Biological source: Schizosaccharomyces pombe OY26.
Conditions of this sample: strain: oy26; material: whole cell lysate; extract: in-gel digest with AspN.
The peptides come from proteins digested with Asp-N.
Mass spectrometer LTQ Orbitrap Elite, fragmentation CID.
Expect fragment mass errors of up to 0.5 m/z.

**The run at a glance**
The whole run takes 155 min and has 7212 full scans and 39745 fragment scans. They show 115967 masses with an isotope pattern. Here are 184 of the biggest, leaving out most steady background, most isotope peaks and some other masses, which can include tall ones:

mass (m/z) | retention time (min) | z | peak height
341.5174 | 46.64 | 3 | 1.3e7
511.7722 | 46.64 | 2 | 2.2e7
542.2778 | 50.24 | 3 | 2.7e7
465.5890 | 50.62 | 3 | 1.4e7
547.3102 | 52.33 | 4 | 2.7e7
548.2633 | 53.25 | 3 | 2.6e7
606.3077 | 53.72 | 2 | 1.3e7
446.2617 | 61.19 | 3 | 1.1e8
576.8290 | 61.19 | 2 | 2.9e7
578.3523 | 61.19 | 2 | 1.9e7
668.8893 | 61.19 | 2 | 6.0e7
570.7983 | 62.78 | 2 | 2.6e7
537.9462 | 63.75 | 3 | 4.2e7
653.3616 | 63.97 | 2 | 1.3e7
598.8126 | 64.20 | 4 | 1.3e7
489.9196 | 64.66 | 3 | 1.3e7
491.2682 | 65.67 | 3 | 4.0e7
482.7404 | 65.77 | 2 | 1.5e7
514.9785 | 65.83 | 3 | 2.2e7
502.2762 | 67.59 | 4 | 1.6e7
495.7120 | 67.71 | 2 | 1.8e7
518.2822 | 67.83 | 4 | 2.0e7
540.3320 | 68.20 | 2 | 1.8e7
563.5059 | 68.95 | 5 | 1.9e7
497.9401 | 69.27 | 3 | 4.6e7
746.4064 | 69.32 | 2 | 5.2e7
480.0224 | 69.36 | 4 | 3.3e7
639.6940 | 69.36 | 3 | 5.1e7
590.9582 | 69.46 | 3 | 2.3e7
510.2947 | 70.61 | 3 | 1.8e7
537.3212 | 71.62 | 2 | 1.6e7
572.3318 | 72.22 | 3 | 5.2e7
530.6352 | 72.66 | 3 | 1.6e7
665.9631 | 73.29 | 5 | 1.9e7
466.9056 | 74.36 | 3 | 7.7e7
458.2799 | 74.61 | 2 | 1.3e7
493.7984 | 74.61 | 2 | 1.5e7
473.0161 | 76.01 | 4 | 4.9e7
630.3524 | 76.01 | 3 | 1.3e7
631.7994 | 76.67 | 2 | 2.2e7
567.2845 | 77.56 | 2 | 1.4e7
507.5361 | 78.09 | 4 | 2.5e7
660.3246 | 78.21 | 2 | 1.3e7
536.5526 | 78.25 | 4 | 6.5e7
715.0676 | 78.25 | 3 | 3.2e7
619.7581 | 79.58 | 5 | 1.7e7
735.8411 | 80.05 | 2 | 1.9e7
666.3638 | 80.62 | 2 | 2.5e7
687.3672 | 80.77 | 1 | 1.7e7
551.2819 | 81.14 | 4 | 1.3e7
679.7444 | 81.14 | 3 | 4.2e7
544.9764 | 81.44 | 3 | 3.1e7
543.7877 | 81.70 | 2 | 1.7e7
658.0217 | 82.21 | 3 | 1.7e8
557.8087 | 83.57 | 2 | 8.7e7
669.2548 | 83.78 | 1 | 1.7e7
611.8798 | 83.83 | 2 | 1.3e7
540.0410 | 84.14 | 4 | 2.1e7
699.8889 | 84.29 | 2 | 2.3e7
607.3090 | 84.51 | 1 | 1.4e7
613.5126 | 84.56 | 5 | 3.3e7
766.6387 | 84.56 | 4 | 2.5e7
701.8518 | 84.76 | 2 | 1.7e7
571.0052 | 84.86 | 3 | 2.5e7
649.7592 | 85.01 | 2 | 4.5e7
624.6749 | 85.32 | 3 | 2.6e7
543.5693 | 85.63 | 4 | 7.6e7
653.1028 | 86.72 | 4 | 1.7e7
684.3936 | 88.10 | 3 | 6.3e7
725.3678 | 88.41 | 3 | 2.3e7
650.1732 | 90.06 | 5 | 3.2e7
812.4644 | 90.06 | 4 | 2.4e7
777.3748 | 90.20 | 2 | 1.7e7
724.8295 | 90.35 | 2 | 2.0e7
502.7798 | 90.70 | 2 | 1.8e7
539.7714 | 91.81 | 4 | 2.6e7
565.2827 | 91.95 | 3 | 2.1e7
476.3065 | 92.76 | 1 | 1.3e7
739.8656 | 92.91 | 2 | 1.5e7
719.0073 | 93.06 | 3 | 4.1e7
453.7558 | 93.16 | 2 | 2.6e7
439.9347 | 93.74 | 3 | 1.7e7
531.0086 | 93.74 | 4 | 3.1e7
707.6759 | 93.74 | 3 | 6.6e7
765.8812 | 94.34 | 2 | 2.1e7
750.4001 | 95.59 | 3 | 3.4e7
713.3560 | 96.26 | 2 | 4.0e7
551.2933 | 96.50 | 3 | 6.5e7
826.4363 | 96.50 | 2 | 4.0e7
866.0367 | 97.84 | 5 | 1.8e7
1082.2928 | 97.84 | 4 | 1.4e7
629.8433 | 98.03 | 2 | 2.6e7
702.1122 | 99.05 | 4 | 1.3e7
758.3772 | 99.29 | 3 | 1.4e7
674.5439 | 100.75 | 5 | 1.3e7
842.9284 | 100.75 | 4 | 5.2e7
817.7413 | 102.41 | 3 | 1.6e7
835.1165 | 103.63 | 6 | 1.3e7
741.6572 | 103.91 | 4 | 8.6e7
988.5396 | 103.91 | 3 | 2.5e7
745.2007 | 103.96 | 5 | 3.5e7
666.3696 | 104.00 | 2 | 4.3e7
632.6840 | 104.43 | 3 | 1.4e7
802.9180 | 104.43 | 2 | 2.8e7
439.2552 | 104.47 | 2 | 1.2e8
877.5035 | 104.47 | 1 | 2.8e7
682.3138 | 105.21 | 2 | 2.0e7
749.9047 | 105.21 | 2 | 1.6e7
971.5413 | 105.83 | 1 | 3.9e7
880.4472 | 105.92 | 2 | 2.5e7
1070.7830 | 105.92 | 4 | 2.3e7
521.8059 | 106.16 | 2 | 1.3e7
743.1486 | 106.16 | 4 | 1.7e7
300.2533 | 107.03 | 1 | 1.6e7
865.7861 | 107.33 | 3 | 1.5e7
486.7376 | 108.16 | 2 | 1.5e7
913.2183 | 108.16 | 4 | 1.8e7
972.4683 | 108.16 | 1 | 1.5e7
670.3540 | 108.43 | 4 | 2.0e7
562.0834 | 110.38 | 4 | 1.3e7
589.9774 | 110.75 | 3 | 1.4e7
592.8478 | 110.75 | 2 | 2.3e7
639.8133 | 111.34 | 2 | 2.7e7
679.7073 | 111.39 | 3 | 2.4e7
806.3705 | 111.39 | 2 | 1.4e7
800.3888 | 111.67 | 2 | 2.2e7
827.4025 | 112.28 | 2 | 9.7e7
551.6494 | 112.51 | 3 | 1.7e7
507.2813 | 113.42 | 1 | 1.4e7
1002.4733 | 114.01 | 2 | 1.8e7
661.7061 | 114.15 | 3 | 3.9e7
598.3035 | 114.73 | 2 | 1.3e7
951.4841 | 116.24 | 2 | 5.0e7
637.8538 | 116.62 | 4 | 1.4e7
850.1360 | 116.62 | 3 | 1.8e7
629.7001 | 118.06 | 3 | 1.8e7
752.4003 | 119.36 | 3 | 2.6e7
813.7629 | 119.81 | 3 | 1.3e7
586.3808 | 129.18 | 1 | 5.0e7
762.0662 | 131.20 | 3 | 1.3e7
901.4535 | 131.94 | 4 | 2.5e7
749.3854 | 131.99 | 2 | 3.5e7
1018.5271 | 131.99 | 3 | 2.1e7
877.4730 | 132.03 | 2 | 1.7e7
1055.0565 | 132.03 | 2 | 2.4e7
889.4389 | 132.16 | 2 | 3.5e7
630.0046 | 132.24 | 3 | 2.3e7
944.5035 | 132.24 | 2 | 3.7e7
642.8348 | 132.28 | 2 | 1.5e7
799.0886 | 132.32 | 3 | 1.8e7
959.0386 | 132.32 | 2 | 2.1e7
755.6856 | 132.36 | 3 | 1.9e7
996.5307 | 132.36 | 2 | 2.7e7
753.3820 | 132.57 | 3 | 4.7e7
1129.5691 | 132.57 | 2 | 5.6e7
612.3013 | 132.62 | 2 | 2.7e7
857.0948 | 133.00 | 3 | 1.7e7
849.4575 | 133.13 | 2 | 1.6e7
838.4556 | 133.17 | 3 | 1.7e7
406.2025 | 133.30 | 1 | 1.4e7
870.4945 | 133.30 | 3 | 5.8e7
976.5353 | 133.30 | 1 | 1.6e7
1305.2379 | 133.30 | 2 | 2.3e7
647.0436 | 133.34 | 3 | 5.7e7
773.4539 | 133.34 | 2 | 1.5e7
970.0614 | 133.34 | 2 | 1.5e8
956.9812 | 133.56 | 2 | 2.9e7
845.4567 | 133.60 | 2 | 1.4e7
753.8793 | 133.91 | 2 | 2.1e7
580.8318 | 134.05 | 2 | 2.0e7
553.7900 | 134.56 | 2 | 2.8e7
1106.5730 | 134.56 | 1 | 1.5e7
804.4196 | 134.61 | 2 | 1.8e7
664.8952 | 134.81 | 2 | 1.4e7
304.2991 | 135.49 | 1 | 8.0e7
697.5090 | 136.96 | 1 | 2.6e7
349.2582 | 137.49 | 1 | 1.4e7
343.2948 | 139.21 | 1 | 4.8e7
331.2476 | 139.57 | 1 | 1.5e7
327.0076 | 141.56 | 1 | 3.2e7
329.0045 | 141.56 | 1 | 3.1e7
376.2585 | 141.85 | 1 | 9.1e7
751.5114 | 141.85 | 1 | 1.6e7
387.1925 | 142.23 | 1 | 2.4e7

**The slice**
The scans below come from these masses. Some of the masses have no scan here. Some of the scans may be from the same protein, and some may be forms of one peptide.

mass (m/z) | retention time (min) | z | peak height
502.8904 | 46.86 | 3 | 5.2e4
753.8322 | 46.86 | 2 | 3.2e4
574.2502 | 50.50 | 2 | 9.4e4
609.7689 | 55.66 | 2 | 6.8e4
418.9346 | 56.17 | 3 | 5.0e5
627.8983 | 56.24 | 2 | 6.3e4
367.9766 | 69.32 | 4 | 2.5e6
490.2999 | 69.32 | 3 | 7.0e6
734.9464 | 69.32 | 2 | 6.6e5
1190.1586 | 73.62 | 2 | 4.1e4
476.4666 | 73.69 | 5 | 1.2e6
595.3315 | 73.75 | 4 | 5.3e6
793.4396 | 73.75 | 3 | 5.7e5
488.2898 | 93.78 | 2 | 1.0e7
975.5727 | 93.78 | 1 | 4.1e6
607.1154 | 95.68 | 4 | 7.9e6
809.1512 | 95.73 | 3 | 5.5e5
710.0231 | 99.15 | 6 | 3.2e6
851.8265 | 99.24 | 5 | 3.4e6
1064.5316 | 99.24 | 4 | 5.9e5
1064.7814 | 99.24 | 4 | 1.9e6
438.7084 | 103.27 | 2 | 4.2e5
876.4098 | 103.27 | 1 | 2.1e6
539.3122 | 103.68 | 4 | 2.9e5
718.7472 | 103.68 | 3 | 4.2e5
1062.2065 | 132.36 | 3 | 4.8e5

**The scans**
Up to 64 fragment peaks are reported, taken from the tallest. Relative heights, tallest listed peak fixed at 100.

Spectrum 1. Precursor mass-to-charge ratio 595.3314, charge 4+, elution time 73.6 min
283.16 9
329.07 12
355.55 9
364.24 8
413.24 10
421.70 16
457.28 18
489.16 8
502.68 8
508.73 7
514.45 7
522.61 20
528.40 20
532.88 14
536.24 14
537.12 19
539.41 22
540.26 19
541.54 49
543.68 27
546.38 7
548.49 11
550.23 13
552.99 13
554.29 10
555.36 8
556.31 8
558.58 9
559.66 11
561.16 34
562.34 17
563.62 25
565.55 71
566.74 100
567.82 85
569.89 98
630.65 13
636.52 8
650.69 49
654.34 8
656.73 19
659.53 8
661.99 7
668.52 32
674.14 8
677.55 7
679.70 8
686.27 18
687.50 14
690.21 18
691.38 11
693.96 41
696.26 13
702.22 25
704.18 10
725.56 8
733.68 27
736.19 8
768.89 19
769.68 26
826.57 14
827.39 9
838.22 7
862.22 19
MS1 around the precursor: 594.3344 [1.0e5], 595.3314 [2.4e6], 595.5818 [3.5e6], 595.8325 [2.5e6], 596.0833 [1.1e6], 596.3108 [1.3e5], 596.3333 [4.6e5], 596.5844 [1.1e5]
Best hit: DGKKVKADASAVEAFRKSLTSLG (99%)
Source protein: Phosphoglycerate kinase (pgk1, O60101)
Matched peaks: b3-H2O 283.16, b7^2+ 364.24, b8^2+ 421.70, b9^2+ 457.28, b5 528.40, b11^2+ 536.24, b13^2+ 650.69, y12^2+ 654.34, y13^2+ 690.21, y14^2+ 733.68, y21^3+ 736.19, y15^2+ 768.89, y16^2+ 826.57, y17^2+ 862.22

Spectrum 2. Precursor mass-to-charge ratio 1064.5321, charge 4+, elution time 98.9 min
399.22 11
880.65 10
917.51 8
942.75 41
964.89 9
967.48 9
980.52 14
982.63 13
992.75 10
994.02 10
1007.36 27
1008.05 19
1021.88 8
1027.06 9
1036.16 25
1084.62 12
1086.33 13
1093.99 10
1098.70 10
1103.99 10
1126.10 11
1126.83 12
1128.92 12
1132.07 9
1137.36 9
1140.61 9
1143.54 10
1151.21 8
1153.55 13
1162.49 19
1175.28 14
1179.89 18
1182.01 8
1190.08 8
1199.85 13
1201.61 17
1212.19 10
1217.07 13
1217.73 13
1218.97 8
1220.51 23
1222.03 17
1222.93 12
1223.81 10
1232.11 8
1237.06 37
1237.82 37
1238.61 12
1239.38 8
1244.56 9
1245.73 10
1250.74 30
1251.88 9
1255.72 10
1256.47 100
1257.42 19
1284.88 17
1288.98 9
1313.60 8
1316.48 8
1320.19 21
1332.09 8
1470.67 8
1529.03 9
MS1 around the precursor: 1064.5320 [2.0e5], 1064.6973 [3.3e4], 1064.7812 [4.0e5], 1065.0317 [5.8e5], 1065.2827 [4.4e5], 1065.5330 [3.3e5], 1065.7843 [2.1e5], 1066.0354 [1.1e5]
Best hit: DDC(+57.02)VGPEVEKAC(+57.02)KEAKGGEVILLENLRFHIEEEGSAKV (85%)
Source protein: Phosphoglycerate kinase (pgk1, O60101)
Matched peaks: y17^2+ 992.75, y19^2+ or y10 1098.70, y30^3+ 1128.92, b31^3+ 1179.89, y22^2+ 1220.51, y33^3+ 1237.06, y11 1245.73, y34^3+ 1256.47, y24^2+ 1320.19, b13-H2O 1470.67

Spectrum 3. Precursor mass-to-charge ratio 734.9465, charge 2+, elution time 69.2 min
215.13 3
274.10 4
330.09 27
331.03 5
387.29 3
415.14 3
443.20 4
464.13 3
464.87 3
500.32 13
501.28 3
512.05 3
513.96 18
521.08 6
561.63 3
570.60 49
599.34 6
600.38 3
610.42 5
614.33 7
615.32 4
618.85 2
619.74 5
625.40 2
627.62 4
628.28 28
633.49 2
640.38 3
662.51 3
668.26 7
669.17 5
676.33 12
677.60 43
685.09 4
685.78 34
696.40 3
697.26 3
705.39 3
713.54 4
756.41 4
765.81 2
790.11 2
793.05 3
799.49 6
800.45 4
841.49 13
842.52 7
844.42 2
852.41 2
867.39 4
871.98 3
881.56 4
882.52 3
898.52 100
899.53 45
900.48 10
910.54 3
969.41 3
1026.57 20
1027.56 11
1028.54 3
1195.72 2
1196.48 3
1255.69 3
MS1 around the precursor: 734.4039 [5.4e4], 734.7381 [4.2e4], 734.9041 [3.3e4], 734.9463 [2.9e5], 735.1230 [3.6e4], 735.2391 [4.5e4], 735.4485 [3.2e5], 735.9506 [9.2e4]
Best hit: DVDLKGKNVLIRV (99%)
Source protein: Phosphoglycerate kinase (pgk1, O60101)
Matched peaks: b2 215.13, y2 274.10, b3 330.09, y3 387.29, a4 415.14, b4 443.20, y4 500.32, y4 13C 501.28, y9^2+ 513.96, y10^2+ 570.60, y5 599.34, b6 628.28, b12^2+ 676.33, y12^2+ 677.60, y6-NH3 696.40, y6 713.54, b7 756.41, y7 841.49, y7 13C 842.52, b8-H2O 852.41, y8-NH3 881.56, y8 898.52, y8 13C 899.53, b9 969.41, y9 1026.57, y9 13C 1027.56, b11 1195.72

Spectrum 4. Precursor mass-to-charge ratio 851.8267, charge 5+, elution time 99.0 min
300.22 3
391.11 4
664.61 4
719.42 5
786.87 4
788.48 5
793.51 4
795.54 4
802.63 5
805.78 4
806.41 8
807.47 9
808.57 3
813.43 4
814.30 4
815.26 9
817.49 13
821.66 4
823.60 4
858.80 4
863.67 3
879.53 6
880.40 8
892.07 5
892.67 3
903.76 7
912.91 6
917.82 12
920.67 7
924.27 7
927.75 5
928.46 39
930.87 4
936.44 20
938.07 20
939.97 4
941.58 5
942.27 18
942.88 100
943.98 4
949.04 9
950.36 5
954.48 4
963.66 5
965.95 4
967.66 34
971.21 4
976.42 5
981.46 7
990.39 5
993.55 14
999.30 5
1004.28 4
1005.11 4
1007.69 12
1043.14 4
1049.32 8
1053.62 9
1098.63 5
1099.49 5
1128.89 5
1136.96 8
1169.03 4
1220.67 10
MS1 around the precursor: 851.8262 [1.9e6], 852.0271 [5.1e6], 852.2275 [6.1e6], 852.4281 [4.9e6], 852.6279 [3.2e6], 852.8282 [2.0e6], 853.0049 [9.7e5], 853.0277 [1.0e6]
Best hit: DDC(+57.02)VGPEVEKAC(+57.02)KEAKGGEVILLENLRFHIEEEGSAKV (90%)
Source protein: Phosphoglycerate kinase (pgk1, O60101)
Matched peaks: y3-NH3 300.22, b3 391.11, y7 719.42, y14^2+ 815.26, y24^3+ 880.40, b17-H2O^2+ 928.46, y16^2+ 936.44, b28^3+ 1053.62, b21^2+ or b30^3+ 1136.96

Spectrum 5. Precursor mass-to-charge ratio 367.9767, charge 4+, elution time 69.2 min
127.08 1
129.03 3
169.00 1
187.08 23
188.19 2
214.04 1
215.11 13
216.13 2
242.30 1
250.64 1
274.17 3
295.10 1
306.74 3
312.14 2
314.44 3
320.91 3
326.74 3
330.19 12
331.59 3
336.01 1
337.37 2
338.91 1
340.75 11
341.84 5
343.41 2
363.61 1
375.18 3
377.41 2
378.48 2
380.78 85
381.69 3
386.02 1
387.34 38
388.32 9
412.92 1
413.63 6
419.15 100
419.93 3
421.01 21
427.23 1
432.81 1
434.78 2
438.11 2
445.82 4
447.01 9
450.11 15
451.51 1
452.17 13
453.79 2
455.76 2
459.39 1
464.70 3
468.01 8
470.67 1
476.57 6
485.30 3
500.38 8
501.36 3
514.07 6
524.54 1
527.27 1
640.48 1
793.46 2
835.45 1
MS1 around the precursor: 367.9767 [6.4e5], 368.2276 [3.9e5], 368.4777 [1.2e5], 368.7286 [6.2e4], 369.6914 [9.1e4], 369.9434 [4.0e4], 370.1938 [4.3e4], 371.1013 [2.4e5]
The same neutral mass as scan 3, at another charge and at about the same time. The peaks in common include that scan's b2, b3, y2, y3, y4 and y9^2+.
Best hit: DVDLKGKNVLIRV (99%)
Source protein: Phosphoglycerate kinase (pgk1, O60101)
Matched peaks: a2 187.08, b2 215.11, y2 274.17, b3 330.19, y10^3+ 380.78, y3 387.34, y3 13C 388.32, y11^3+ 419.15, y8^2+ 450.11, y12^3+ 452.17, b9^2+ 485.30, y4 500.38, y4 13C 501.36, y9^2+ 514.07

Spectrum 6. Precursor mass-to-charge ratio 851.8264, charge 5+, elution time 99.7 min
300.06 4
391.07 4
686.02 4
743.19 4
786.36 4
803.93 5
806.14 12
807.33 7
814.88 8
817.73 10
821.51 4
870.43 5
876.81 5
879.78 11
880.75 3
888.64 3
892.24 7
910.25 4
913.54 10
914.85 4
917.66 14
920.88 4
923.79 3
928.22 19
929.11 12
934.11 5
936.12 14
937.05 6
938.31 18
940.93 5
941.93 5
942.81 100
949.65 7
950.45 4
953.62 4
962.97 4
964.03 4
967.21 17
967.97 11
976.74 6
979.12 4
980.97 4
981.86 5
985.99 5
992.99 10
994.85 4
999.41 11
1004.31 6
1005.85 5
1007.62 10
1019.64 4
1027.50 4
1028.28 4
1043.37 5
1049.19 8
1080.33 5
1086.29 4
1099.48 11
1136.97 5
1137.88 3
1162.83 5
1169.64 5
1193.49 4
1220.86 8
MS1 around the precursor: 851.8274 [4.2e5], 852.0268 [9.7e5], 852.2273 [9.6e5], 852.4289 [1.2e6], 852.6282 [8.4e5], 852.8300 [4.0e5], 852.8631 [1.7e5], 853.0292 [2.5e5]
Best hit: DDC(+57.02)VGPEVEKAC(+57.02)KEAKGGEVILLENLRFHIEEEGSAKV (90%)
Source protein: Phosphoglycerate kinase (pgk1, O60101)
Matched peaks: b3 391.07, y15^2+ 879.78, y16^2+ 936.12, y17^2+ 992.99, y18^2+ 1049.19

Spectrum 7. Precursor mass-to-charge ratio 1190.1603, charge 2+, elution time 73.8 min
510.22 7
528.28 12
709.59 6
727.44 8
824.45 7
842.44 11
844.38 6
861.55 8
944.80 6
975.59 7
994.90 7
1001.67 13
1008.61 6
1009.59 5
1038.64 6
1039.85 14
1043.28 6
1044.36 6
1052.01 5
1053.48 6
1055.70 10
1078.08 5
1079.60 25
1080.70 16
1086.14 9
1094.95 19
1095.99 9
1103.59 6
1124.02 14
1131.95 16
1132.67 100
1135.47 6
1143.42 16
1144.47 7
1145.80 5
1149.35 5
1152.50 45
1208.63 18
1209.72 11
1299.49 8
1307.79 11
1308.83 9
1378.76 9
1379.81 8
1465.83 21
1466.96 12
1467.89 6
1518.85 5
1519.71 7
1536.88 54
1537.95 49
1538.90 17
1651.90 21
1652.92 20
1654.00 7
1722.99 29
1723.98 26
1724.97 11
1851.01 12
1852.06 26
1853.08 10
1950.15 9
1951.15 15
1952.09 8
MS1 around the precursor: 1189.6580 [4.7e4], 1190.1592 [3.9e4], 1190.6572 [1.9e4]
Best hit: DGKKVKADASAVEAFRKSLTSLG isolated at M+1 (99%)
Source protein: Phosphoglycerate kinase (pgk1, O60101)
Matched peaks: b5-H2O 510.22, b5 528.28, b7-H2O 709.59, b7 727.44, b8-H2O 824.45, b8 842.44, y8 861.55, y19^2+ 975.59, b19^2+ 1001.67, y9 1008.61, y9 13C 1009.59, y20^2+ 1039.85, b20^2+ 1052.01, b11-H2O 1053.48, y10 1079.60, y10 13C 1080.70, y21^2+ 1103.59, b22^2+ 1152.50, y11 1208.63, y11 13C 1209.72, y12 1307.79, y12 13C 1308.83, y13 1378.76, y13 13C 1379.81, y14 1465.83, y14 13C 1466.96, y15-H2O 1518.85, y15 1536.88, y15 13C 1537.95, y16 1651.90, y16 13C 1652.92, y17 1722.99, y17 13C 1723.98, y18 1851.01, y19 1950.15

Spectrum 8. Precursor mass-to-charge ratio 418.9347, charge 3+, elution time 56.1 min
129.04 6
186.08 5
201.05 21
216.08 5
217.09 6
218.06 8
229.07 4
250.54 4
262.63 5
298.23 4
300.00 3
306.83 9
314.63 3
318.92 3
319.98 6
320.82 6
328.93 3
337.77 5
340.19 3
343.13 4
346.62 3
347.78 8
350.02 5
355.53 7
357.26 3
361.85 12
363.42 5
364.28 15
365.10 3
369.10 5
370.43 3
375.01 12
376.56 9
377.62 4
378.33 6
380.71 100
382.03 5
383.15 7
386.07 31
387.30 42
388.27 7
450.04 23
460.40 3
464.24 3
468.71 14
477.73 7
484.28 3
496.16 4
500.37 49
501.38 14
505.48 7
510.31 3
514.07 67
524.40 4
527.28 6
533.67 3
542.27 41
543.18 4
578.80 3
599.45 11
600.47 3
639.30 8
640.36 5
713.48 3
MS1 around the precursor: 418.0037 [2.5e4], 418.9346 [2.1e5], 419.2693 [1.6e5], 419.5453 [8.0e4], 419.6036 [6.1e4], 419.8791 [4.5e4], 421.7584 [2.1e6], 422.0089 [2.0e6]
Against scan 5, this peptide measures about 214.10 Da lighter. The peaks in common include that scan's y3, y4, y8^2+, y9^2+ and y10^3+.
Best hit: DLKGKNVLIRV (99%)
Source protein: Phosphoglycerate kinase (pgk1, O60101)
Matched peaks: a2 201.05, b2 229.07, y10^3+ 380.71, y3 387.30, y3 13C 388.27, y8^2+ 450.04, y4 500.37, y4 13C 501.38, y9^2+ 514.07, b5 542.27, b5 13C 543.18, y5 599.45, y5 13C 600.47, y6 713.48

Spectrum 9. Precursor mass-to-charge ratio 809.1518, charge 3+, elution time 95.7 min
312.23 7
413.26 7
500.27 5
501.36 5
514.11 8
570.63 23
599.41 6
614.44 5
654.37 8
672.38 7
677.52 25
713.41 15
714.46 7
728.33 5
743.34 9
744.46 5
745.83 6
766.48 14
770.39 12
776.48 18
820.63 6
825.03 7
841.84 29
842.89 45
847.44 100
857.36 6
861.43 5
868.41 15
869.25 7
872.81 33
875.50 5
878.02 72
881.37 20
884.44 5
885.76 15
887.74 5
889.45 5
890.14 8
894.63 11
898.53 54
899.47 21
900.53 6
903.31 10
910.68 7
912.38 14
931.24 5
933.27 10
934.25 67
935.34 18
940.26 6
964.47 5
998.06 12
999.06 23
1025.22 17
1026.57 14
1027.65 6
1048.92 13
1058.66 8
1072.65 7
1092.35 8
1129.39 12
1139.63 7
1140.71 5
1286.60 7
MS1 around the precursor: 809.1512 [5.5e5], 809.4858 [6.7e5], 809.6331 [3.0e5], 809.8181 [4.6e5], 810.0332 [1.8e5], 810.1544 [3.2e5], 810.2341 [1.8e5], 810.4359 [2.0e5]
Relative to scan 3, the neutral mass is about 956.56 Da heavier. Shared peaks include that scan's y4, y5, y6, y8, y9, y10^2+ and y12^2+. Moved by the same mass: scan 3's b3 to 1286.60 (b12 here).
Best hit: (+42.01)-SLSTKLAITDVDLKGKNVLIRV (99%)
Source protein: Phosphoglycerate kinase (pgk1, O60101)
Matched peaks: b3-H2O 312.23, y4 500.27, y10^2+ 570.63, y5 599.41, b6-H2O 654.37, b6 672.38, y12^2+ 677.52, y6 713.41, y6 13C 714.46, b7 743.34, b7 13C 744.46, y21^3+ 766.48, b21^3+ 770.39, y14-H2O^2+ 776.48, y15^2+ 841.84, y16^2+ 878.02, y8-NH3 881.37, y8 898.53, y8 13C 899.47, y17^2+ 934.25, y18^2+ 998.06, y9 1026.57, y9 13C 1027.65, y19^2+ 1048.92, b10 1072.65, y20^2+ 1092.35, b12 1286.60

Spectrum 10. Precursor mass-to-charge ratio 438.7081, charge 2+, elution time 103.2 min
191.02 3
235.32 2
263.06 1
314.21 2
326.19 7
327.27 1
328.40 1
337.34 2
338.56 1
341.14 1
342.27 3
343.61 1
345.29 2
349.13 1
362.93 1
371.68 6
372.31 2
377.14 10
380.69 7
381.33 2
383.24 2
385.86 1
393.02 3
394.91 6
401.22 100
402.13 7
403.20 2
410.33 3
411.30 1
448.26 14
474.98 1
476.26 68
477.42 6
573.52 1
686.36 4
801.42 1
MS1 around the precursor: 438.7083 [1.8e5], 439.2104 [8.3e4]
Best hit: DFNVPLDG (99%)
Source protein: Phosphoglycerate kinase (pgk1, O60101)
Matched peaks: y2 191.02, b3 377.14, y4-H2O 383.24, y4 401.22, y4 13C 402.13, a4 448.26, b4 476.26, b4 13C 477.42, b6 686.36, b7 801.42

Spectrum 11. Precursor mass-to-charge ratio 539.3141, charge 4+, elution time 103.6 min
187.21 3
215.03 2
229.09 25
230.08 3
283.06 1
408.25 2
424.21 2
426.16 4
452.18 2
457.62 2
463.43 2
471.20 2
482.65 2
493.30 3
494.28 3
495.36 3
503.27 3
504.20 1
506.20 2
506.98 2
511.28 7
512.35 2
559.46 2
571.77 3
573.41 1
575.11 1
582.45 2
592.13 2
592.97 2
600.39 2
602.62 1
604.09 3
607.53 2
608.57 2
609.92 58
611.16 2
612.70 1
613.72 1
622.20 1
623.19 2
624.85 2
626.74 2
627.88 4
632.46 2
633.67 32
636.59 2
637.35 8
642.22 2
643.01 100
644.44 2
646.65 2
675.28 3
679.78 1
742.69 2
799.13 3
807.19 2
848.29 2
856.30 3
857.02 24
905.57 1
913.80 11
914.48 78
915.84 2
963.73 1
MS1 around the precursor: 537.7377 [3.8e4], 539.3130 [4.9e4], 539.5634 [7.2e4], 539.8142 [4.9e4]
Best hit: DVDLKGKNVLIRVDFNVPL (95%)
Source protein: Phosphoglycerate kinase (pgk1, O60101)
Matched peaks: a2 187.21, b2 215.03, y2 229.09, b16^3+ 609.92, y11^2+ 643.01, b16^2+ 914.48

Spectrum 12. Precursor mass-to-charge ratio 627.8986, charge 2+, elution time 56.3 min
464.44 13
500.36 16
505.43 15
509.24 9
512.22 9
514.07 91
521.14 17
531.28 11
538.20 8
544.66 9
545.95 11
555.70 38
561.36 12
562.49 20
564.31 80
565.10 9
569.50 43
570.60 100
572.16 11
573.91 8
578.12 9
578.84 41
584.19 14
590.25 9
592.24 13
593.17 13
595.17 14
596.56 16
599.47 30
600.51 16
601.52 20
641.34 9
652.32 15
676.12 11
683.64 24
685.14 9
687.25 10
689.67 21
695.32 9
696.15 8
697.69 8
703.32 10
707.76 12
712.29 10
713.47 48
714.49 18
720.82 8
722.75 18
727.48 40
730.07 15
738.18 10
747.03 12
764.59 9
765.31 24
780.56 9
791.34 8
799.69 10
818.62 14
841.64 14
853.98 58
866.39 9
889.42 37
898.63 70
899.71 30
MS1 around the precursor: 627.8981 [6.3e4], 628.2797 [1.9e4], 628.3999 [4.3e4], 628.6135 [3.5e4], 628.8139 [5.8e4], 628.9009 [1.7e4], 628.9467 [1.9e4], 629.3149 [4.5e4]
The same neutral mass as scan 8, at another charge and at about the same time. The peaks in common include scan 8's y4, y5, y6 and y9^2+.
Best hit: DLKGKNVLIRV (99%)
Source protein: Phosphoglycerate kinase (pgk1, O60101)
Matched peaks: y4 500.36, y9^2+ 514.07, b10^2+ 569.50, y10^2+ 570.60, y5 599.47, y5 13C 600.51, y6 713.47, y6 13C 714.49, y7 841.64, y8 898.63, y8 13C 899.71

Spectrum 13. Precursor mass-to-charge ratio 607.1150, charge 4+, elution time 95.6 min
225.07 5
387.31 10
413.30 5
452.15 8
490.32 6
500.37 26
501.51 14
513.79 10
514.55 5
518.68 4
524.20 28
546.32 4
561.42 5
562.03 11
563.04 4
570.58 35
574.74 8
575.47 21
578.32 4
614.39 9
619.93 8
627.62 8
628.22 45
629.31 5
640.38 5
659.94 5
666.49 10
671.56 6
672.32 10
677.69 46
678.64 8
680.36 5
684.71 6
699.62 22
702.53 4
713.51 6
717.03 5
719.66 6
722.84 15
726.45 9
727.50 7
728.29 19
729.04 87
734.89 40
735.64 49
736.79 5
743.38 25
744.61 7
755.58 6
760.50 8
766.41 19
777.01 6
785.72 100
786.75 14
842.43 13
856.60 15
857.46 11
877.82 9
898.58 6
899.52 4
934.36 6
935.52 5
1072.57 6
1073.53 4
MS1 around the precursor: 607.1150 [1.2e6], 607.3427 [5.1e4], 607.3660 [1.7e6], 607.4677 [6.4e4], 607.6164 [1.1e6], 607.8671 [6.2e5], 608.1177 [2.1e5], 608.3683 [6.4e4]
The same neutral mass as scan 9, in a different charge state and at about the same time. Recurring here: scan 9's y4, y6, y8, y10^2+, y12^2+, y16^2+, y17^2+ and y21^3+.
Best hit: (+42.01)-SLSTKLAITDVDLKGKNVLIRV (99%)
Source protein: Phosphoglycerate kinase (pgk1, O60101)
Matched peaks: b2-H2O 225.07, y3 387.31, y4 500.37, y9^2+ 513.79, y14^3+ 524.20, y15^3+ 562.03, y10^2+ 570.58, y11^2+ 628.22, b6 672.32, y12^2+ 677.69, y19^3+ 699.62, y6 713.51, y13^2+ 734.89, b7 743.38, y21^3+ 766.41, y14^2+ 785.72, y15^2+ 842.43, b8 856.60, b8 13C 857.46, y16^2+ 877.82, y8 898.58, y8 13C 899.52, y17^2+ 934.36, b10 1072.57, b10 13C 1073.53

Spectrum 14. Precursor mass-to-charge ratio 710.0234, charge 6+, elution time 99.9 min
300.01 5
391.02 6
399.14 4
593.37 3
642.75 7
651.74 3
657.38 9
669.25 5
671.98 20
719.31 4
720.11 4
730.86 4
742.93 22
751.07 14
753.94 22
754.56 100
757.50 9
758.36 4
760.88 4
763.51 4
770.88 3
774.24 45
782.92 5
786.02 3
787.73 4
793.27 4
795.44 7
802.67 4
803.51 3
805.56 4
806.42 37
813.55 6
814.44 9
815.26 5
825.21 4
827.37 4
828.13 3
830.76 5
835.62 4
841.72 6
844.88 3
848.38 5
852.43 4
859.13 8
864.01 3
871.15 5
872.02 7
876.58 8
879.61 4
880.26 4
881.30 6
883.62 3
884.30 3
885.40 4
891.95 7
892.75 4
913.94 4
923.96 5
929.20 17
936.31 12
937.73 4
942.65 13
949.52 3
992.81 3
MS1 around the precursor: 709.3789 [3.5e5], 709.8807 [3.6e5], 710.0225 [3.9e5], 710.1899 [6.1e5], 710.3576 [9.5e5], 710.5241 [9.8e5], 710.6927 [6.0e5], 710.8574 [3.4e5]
The same neutral mass as scan 4, at another charge. Recurring here: scan 4's b3, y7 and y16^2+.
Best hit: DDC(+57.02)VGPEVEKAC(+57.02)KEAKGGEVILLENLRFHIEEEGSAKV (90%)
Source protein: Phosphoglycerate kinase (pgk1, O60101)
Matched peaks: b3 391.02, b12-H2O^2+ 671.98, y7 719.31, y8 848.38, b24^3+ 876.58, y16^2+ 936.31

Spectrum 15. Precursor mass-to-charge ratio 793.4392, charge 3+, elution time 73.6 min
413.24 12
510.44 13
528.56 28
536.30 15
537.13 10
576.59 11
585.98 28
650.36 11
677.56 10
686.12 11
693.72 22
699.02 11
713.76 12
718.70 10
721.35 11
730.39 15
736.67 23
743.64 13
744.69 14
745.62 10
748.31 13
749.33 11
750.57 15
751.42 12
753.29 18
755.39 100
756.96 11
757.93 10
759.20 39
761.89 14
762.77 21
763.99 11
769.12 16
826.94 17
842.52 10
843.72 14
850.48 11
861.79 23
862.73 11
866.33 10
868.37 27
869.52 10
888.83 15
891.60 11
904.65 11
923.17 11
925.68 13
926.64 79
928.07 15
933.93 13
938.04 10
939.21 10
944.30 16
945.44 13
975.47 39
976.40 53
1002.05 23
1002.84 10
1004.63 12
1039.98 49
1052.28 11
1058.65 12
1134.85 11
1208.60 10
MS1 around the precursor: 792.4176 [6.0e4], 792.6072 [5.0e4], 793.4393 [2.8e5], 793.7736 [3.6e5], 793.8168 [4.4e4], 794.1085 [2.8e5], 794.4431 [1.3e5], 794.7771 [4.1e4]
The same neutral mass as scan 1, at another charge and at about the same time. The peaks in common include scan 1's b11^2+, b13^2+ and y15^2+.
Best hit: DGKKVKADASAVEAFRKSLTSLG (99%)
Source protein: Phosphoglycerate kinase (pgk1, O60101)
Matched peaks: b11^2+ 536.30, b12^2+ 585.98, b13^2+ 650.36, b14^2+ 686.12, y22^3+ 755.39, b15^2+ 759.20, y15^2+ 769.12, b8 842.52, y19^2+ 975.47, y20^2+ 1039.98, b20^2+ 1052.28, y11 1208.60

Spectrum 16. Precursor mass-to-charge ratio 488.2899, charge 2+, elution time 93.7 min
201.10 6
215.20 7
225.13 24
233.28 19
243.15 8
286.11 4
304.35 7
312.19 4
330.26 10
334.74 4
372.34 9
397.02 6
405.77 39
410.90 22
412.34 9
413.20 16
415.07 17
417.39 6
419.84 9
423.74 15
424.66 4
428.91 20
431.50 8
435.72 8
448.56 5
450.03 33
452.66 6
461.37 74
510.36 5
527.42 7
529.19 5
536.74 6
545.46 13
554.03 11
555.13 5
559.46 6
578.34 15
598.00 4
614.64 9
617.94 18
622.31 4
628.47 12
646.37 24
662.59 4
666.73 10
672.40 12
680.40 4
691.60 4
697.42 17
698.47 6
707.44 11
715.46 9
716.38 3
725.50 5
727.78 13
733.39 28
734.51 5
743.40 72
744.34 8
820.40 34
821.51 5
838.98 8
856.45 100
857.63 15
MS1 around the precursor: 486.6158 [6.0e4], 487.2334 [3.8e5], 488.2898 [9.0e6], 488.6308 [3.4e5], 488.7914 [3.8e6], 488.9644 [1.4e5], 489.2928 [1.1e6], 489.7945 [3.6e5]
Against scan 13, the neutral mass is about 1449.87 Da lighter. Recurring here: scan 13's b6, b7 and b8.
Best hit: (+42.01)-SLSTKLAIT (99%)
Source protein: Phosphoglycerate kinase (pgk1, O60101)
Matched peaks: b2-H2O 225.13, b2 243.15, y3-H2O 286.11, b3-H2O 312.19, b3 330.26, b7^2+ 372.34, b4-H2O 413.20, y8^2+ 423.74, b8^2+ 428.91, y5-H2O 527.42, y5 545.46, y6 646.37, b6 672.40, y7 733.39, y7 13C 734.51, b7 743.40, b7 13C 744.34, b8 856.45, b8 13C 857.63

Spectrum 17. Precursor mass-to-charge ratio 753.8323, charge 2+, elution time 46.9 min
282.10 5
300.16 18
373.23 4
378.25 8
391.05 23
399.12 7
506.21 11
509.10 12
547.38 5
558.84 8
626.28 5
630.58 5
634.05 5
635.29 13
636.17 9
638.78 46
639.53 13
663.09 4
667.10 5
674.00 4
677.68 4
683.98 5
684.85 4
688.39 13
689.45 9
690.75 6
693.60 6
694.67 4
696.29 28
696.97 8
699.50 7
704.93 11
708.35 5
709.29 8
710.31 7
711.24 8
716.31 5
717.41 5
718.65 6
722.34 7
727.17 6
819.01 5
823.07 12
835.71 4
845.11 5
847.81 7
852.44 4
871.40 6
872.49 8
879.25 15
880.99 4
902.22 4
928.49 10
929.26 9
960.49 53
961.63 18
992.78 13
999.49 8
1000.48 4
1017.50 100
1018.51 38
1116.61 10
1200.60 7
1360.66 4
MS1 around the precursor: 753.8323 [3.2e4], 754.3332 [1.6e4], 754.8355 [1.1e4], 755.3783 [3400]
Best hit: DDC(+57.02)VGPEVEKAC(+57.02)K (99%)
Source protein: Phosphoglycerate kinase (pgk1, O60101)
Matched peaks: y3 378.25, b3 391.05, y4 506.21, y9^2+ 509.10, y10^2+ 558.84, b6-H2O 626.28, y5 635.29, y11^2+ 638.78, y12^2+ 696.29, y6-H2O 716.31, y8 960.49, y8 13C 961.63, y9-H2O 999.49, y9 1017.50, y9 13C 1018.51, y10 1116.61, b11 1200.60, b12 1360.66

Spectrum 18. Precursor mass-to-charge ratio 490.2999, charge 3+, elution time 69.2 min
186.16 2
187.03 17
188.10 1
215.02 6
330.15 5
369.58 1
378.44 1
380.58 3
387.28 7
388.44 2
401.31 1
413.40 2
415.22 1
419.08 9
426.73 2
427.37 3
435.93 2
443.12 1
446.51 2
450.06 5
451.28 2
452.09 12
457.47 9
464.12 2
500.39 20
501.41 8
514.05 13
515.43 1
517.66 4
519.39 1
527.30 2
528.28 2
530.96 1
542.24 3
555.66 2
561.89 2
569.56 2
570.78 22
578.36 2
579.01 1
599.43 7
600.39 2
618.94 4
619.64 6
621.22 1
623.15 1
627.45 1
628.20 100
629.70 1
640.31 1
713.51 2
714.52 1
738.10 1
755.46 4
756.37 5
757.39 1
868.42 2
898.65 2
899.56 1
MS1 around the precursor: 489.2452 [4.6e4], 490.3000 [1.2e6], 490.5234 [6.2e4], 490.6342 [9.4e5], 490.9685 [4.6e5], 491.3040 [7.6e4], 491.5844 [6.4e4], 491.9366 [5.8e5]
The same neutral mass as scan 5, in a different charge state and at about the same time. Recurring here: that scan's b2, b3, y3, y4, y8^2+, y9^2+, y11^3+ and y12^3+.
Best hit: DVDLKGKNVLIRV (99%)
Source protein: Phosphoglycerate kinase (pgk1, O60101)
Matched peaks: a2 187.03, b2 215.02, b3 330.15, y3 387.28, y3 13C 388.44, y11^3+ 419.08, b8^2+ 435.93, y8^2+ 450.06, y12^3+ 452.09, y4 500.39, y4 13C 501.41, y9^2+ 514.05, y10^2+ 570.78, y5 599.43, y5 13C 600.39, y11-H2O^2+ 618.94, y11^2+ 628.20, b7 756.37, b7 13C 757.39, y8 898.65, y8 13C 899.56

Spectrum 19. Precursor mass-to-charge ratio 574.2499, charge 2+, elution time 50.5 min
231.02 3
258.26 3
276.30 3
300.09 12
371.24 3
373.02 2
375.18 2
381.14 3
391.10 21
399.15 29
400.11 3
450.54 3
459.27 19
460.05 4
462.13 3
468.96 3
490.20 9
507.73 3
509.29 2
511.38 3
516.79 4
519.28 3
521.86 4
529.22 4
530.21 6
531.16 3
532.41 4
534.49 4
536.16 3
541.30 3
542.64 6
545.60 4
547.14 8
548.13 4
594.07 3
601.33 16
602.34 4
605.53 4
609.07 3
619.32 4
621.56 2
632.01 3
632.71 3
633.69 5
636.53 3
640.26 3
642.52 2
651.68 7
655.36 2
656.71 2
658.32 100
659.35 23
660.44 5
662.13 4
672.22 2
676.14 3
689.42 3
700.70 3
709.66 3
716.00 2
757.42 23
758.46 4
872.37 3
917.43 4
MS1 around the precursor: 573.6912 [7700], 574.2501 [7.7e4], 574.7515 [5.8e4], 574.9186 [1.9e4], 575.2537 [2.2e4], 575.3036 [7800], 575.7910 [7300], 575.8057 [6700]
Against scan 17, this peptide measures about 359.16 Da lighter. Recurring here: that scan's b3. Shifted by that mass, divided by the ion's charge: that scan's y5 to 276.30 (y2 here), y8 to 601.33 (y5 here), y9 to 658.32 (y6 here), y10 to 757.42 (y7 here), y11^2+ to 459.27 (y8^2+ here).
Best hit: DDC(+57.02)VGPEVEK (99%)
Source protein: Phosphoglycerate kinase (pgk1, O60101)
Matched peaks: b2 231.02, y2 276.30, b3-H2O 373.02, y3 375.18, b3 391.10, y8^2+ 459.27, a4 462.13, b4 490.20, b5-H2O 529.22, b5 547.14, y5 601.33, y5 13C 602.34, y6 658.32, y6 13C 659.35, y7 757.42, y7 13C 758.46, b8 872.37, y8 917.43

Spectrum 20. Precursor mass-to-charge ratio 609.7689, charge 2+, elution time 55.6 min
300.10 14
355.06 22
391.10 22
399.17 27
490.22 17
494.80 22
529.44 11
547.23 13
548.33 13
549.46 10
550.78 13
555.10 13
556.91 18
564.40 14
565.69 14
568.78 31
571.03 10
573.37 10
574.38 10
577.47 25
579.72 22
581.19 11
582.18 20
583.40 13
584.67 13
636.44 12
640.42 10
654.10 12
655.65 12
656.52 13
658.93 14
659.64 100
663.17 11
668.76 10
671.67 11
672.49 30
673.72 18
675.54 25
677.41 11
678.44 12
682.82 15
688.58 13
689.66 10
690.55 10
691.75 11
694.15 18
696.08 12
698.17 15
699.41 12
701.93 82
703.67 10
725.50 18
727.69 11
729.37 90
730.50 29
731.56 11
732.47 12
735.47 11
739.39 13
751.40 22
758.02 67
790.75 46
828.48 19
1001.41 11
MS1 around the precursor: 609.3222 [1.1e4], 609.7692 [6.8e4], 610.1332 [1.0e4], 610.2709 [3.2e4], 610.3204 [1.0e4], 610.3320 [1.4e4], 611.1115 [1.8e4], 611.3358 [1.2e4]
Relative to scan 19, the neutral mass is about 71.04 Da heavier. The peaks in common include scan 19's b3, b4 and b5. Shifted by that mass, divided by the ion's charge: that scan's y5 to 672.49 (y6 here), y6 to 729.37 (y7 here), y7 to 828.48 (y8 here), y8^2+ to 494.80 (y9^2+ here).
Best hit: DDC(+57.02)VGPEVEKA (99%)
Source protein: Phosphoglycerate kinase (pgk1, O60101)
Matched peaks: b3 391.10, b4 490.22, y9^2+ 494.80, b5 547.23, y6 672.49, y7 729.37, y7 13C 730.50, y8 828.48, b9 1001.41

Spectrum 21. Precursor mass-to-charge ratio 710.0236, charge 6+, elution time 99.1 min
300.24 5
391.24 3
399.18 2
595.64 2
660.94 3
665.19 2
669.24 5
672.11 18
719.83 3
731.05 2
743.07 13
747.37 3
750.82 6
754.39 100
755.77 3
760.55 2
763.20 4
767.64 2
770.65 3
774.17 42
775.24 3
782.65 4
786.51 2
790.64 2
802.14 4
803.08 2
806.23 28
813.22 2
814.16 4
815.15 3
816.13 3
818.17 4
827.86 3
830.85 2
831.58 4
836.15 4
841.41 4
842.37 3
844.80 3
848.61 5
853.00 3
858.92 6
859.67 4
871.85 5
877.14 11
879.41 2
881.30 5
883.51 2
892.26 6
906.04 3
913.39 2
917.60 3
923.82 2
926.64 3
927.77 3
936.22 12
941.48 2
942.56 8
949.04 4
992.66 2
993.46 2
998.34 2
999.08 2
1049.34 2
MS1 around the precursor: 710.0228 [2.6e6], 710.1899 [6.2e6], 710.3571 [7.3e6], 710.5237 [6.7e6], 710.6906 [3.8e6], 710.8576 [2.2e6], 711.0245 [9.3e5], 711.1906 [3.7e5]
Best hit: DDC(+57.02)VGPEVEKAC(+57.02)KEAKGGEVILLENLRFHIEEEGSAKV (90%)
Source protein: Phosphoglycerate kinase (pgk1, O60101)
Matched peaks: b3 391.24, y16^2+ 936.22

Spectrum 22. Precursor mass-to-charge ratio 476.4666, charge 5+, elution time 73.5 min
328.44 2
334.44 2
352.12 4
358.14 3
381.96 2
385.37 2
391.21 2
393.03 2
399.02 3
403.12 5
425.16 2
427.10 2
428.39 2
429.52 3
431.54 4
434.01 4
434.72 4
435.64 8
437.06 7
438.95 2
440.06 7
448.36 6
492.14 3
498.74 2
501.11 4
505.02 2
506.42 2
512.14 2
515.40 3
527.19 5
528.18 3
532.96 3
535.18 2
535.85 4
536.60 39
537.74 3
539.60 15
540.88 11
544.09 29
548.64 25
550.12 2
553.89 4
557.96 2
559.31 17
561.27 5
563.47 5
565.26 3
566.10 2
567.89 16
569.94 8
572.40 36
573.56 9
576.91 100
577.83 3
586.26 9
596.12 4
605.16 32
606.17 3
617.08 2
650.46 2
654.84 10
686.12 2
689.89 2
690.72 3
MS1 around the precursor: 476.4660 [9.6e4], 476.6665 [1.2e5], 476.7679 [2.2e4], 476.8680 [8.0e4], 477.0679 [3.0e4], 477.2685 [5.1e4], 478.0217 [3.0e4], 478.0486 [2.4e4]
Best hit: DGKKVKADASAVEAFRKSLTSLG (90%)
Source protein: Phosphoglycerate kinase (pgk1, O60101)
Matched peaks: b11^2+ 536.60, y6-H2O 559.31, b12-H2O^2+ 576.91, b12^2+ 586.26, y11^2+ 605.16, y12^2+ 654.84

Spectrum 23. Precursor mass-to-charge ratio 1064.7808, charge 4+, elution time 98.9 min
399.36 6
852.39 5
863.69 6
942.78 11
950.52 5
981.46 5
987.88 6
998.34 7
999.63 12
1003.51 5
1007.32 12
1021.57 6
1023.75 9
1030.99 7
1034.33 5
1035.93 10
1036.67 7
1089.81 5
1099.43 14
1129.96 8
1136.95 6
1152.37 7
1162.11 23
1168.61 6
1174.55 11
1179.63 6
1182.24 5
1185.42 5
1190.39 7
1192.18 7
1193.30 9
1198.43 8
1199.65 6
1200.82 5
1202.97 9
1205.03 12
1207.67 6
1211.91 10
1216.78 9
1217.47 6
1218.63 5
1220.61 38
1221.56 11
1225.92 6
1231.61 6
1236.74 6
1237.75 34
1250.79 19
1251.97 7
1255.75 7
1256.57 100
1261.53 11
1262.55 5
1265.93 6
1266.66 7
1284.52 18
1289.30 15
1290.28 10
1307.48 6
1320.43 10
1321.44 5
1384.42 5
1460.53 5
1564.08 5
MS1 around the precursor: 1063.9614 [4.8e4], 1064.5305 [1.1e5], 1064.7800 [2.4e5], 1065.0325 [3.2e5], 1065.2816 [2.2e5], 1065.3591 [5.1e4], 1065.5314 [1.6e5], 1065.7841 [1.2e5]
Best hit: DDC(+57.02)VGPEVEKAC(+57.02)KEAKGGEVILLEN(+0.98)LRFHIEEEGSAKV (35%); else DDC(+57.02)VGPEVEKAC(+57.02)KEAKGGEVILLENLRFHIEEEGSAKV isolated at M+1 (30%); else DDC(+57.02)VGPEVEKAC(+57.02)KEAKGGEVILLENLR(+0.98)FHIEEEGSAKV (10%)
Source protein: Phosphoglycerate kinase (pgk1, O60101), if the peptide is right
Matched peaks under the best match: y19^2+ or b29^3+ 1099.43, y31^3+ 1162.11, y21^2+ 1192.18, b22^2+ 1193.30, y32^3+ 1205.03, y22-H2O^2+ 1211.91, y22^2+ 1220.61, y33^3+ 1237.75, y34^3+ 1256.57, y23^2+ 1284.52, y35^3+ 1289.30, y24^2+ 1320.43

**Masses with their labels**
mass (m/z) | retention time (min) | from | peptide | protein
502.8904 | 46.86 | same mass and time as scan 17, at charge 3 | DDC(+57.02)VGPEVEKAC(+57.02)K | pgk1
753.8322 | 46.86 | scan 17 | DDC(+57.02)VGPEVEKAC(+57.02)K | pgk1
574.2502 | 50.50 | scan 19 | DDC(+57.02)VGPEVEK | pgk1
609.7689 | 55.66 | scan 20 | DDC(+57.02)VGPEVEKA | pgk1
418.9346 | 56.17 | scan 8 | DLKGKNVLIRV | pgk1
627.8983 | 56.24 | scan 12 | DLKGKNVLIRV | pgk1
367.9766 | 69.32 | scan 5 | DVDLKGKNVLIRV | pgk1
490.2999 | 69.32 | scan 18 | DVDLKGKNVLIRV | pgk1
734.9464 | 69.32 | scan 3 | DVDLKGKNVLIRV | pgk1
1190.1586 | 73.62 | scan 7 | DGKKVKADASAVEAFRKSLTSLG isolated at M+1 | pgk1
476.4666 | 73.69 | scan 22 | DGKKVKADASAVEAFRKSLTSLG | pgk1
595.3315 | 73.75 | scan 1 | DGKKVKADASAVEAFRKSLTSLG | pgk1
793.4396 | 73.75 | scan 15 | DGKKVKADASAVEAFRKSLTSLG | pgk1
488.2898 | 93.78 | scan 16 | (+42.01)-SLSTKLAIT | pgk1
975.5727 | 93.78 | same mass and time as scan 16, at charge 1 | (+42.01)-SLSTKLAIT | pgk1
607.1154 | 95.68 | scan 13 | (+42.01)-SLSTKLAITDVDLKGKNVLIRV | pgk1
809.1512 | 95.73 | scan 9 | (+42.01)-SLSTKLAITDVDLKGKNVLIRV | pgk1
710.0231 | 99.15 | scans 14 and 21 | DDC(+57.02)VGPEVEKAC(+57.02)KEAKGGEVILLENLRFHIEEEGSAKV | pgk1
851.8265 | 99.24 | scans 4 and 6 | DDC(+57.02)VGPEVEKAC(+57.02)KEAKGGEVILLENLRFHIEEEGSAKV | pgk1
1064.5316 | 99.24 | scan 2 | DDC(+57.02)VGPEVEKAC(+57.02)KEAKGGEVILLENLRFHIEEEGSAKV | pgk1
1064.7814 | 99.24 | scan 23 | DDC(+57.02)VGPEVEKAC(+57.02)KEAKGGEVILLEN(+0.98)LRFHIEEEGSAKV (only a guess) | pgk1, if the peptide is right
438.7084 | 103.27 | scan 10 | DFNVPLDG | pgk1
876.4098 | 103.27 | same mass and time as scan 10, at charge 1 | DFNVPLDG | pgk1
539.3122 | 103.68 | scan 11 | DVDLKGKNVLIRVDFNVPL | pgk1
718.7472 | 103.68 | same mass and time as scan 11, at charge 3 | DVDLKGKNVLIRVDFNVPL | pgk1
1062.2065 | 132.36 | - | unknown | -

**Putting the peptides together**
- Scans 1, 2, 3, 4, 5, 6, 7, 8, 9, 10, 11, 12, 13, 14, 15, 16, 17, 18, 19, 20, 21 and 22: 11 peptides of Phosphoglycerate kinase (pgk1, O60101). These scans cover residues 2-31 and 96-156 of its 414 residues. Scan 23 may belong here too.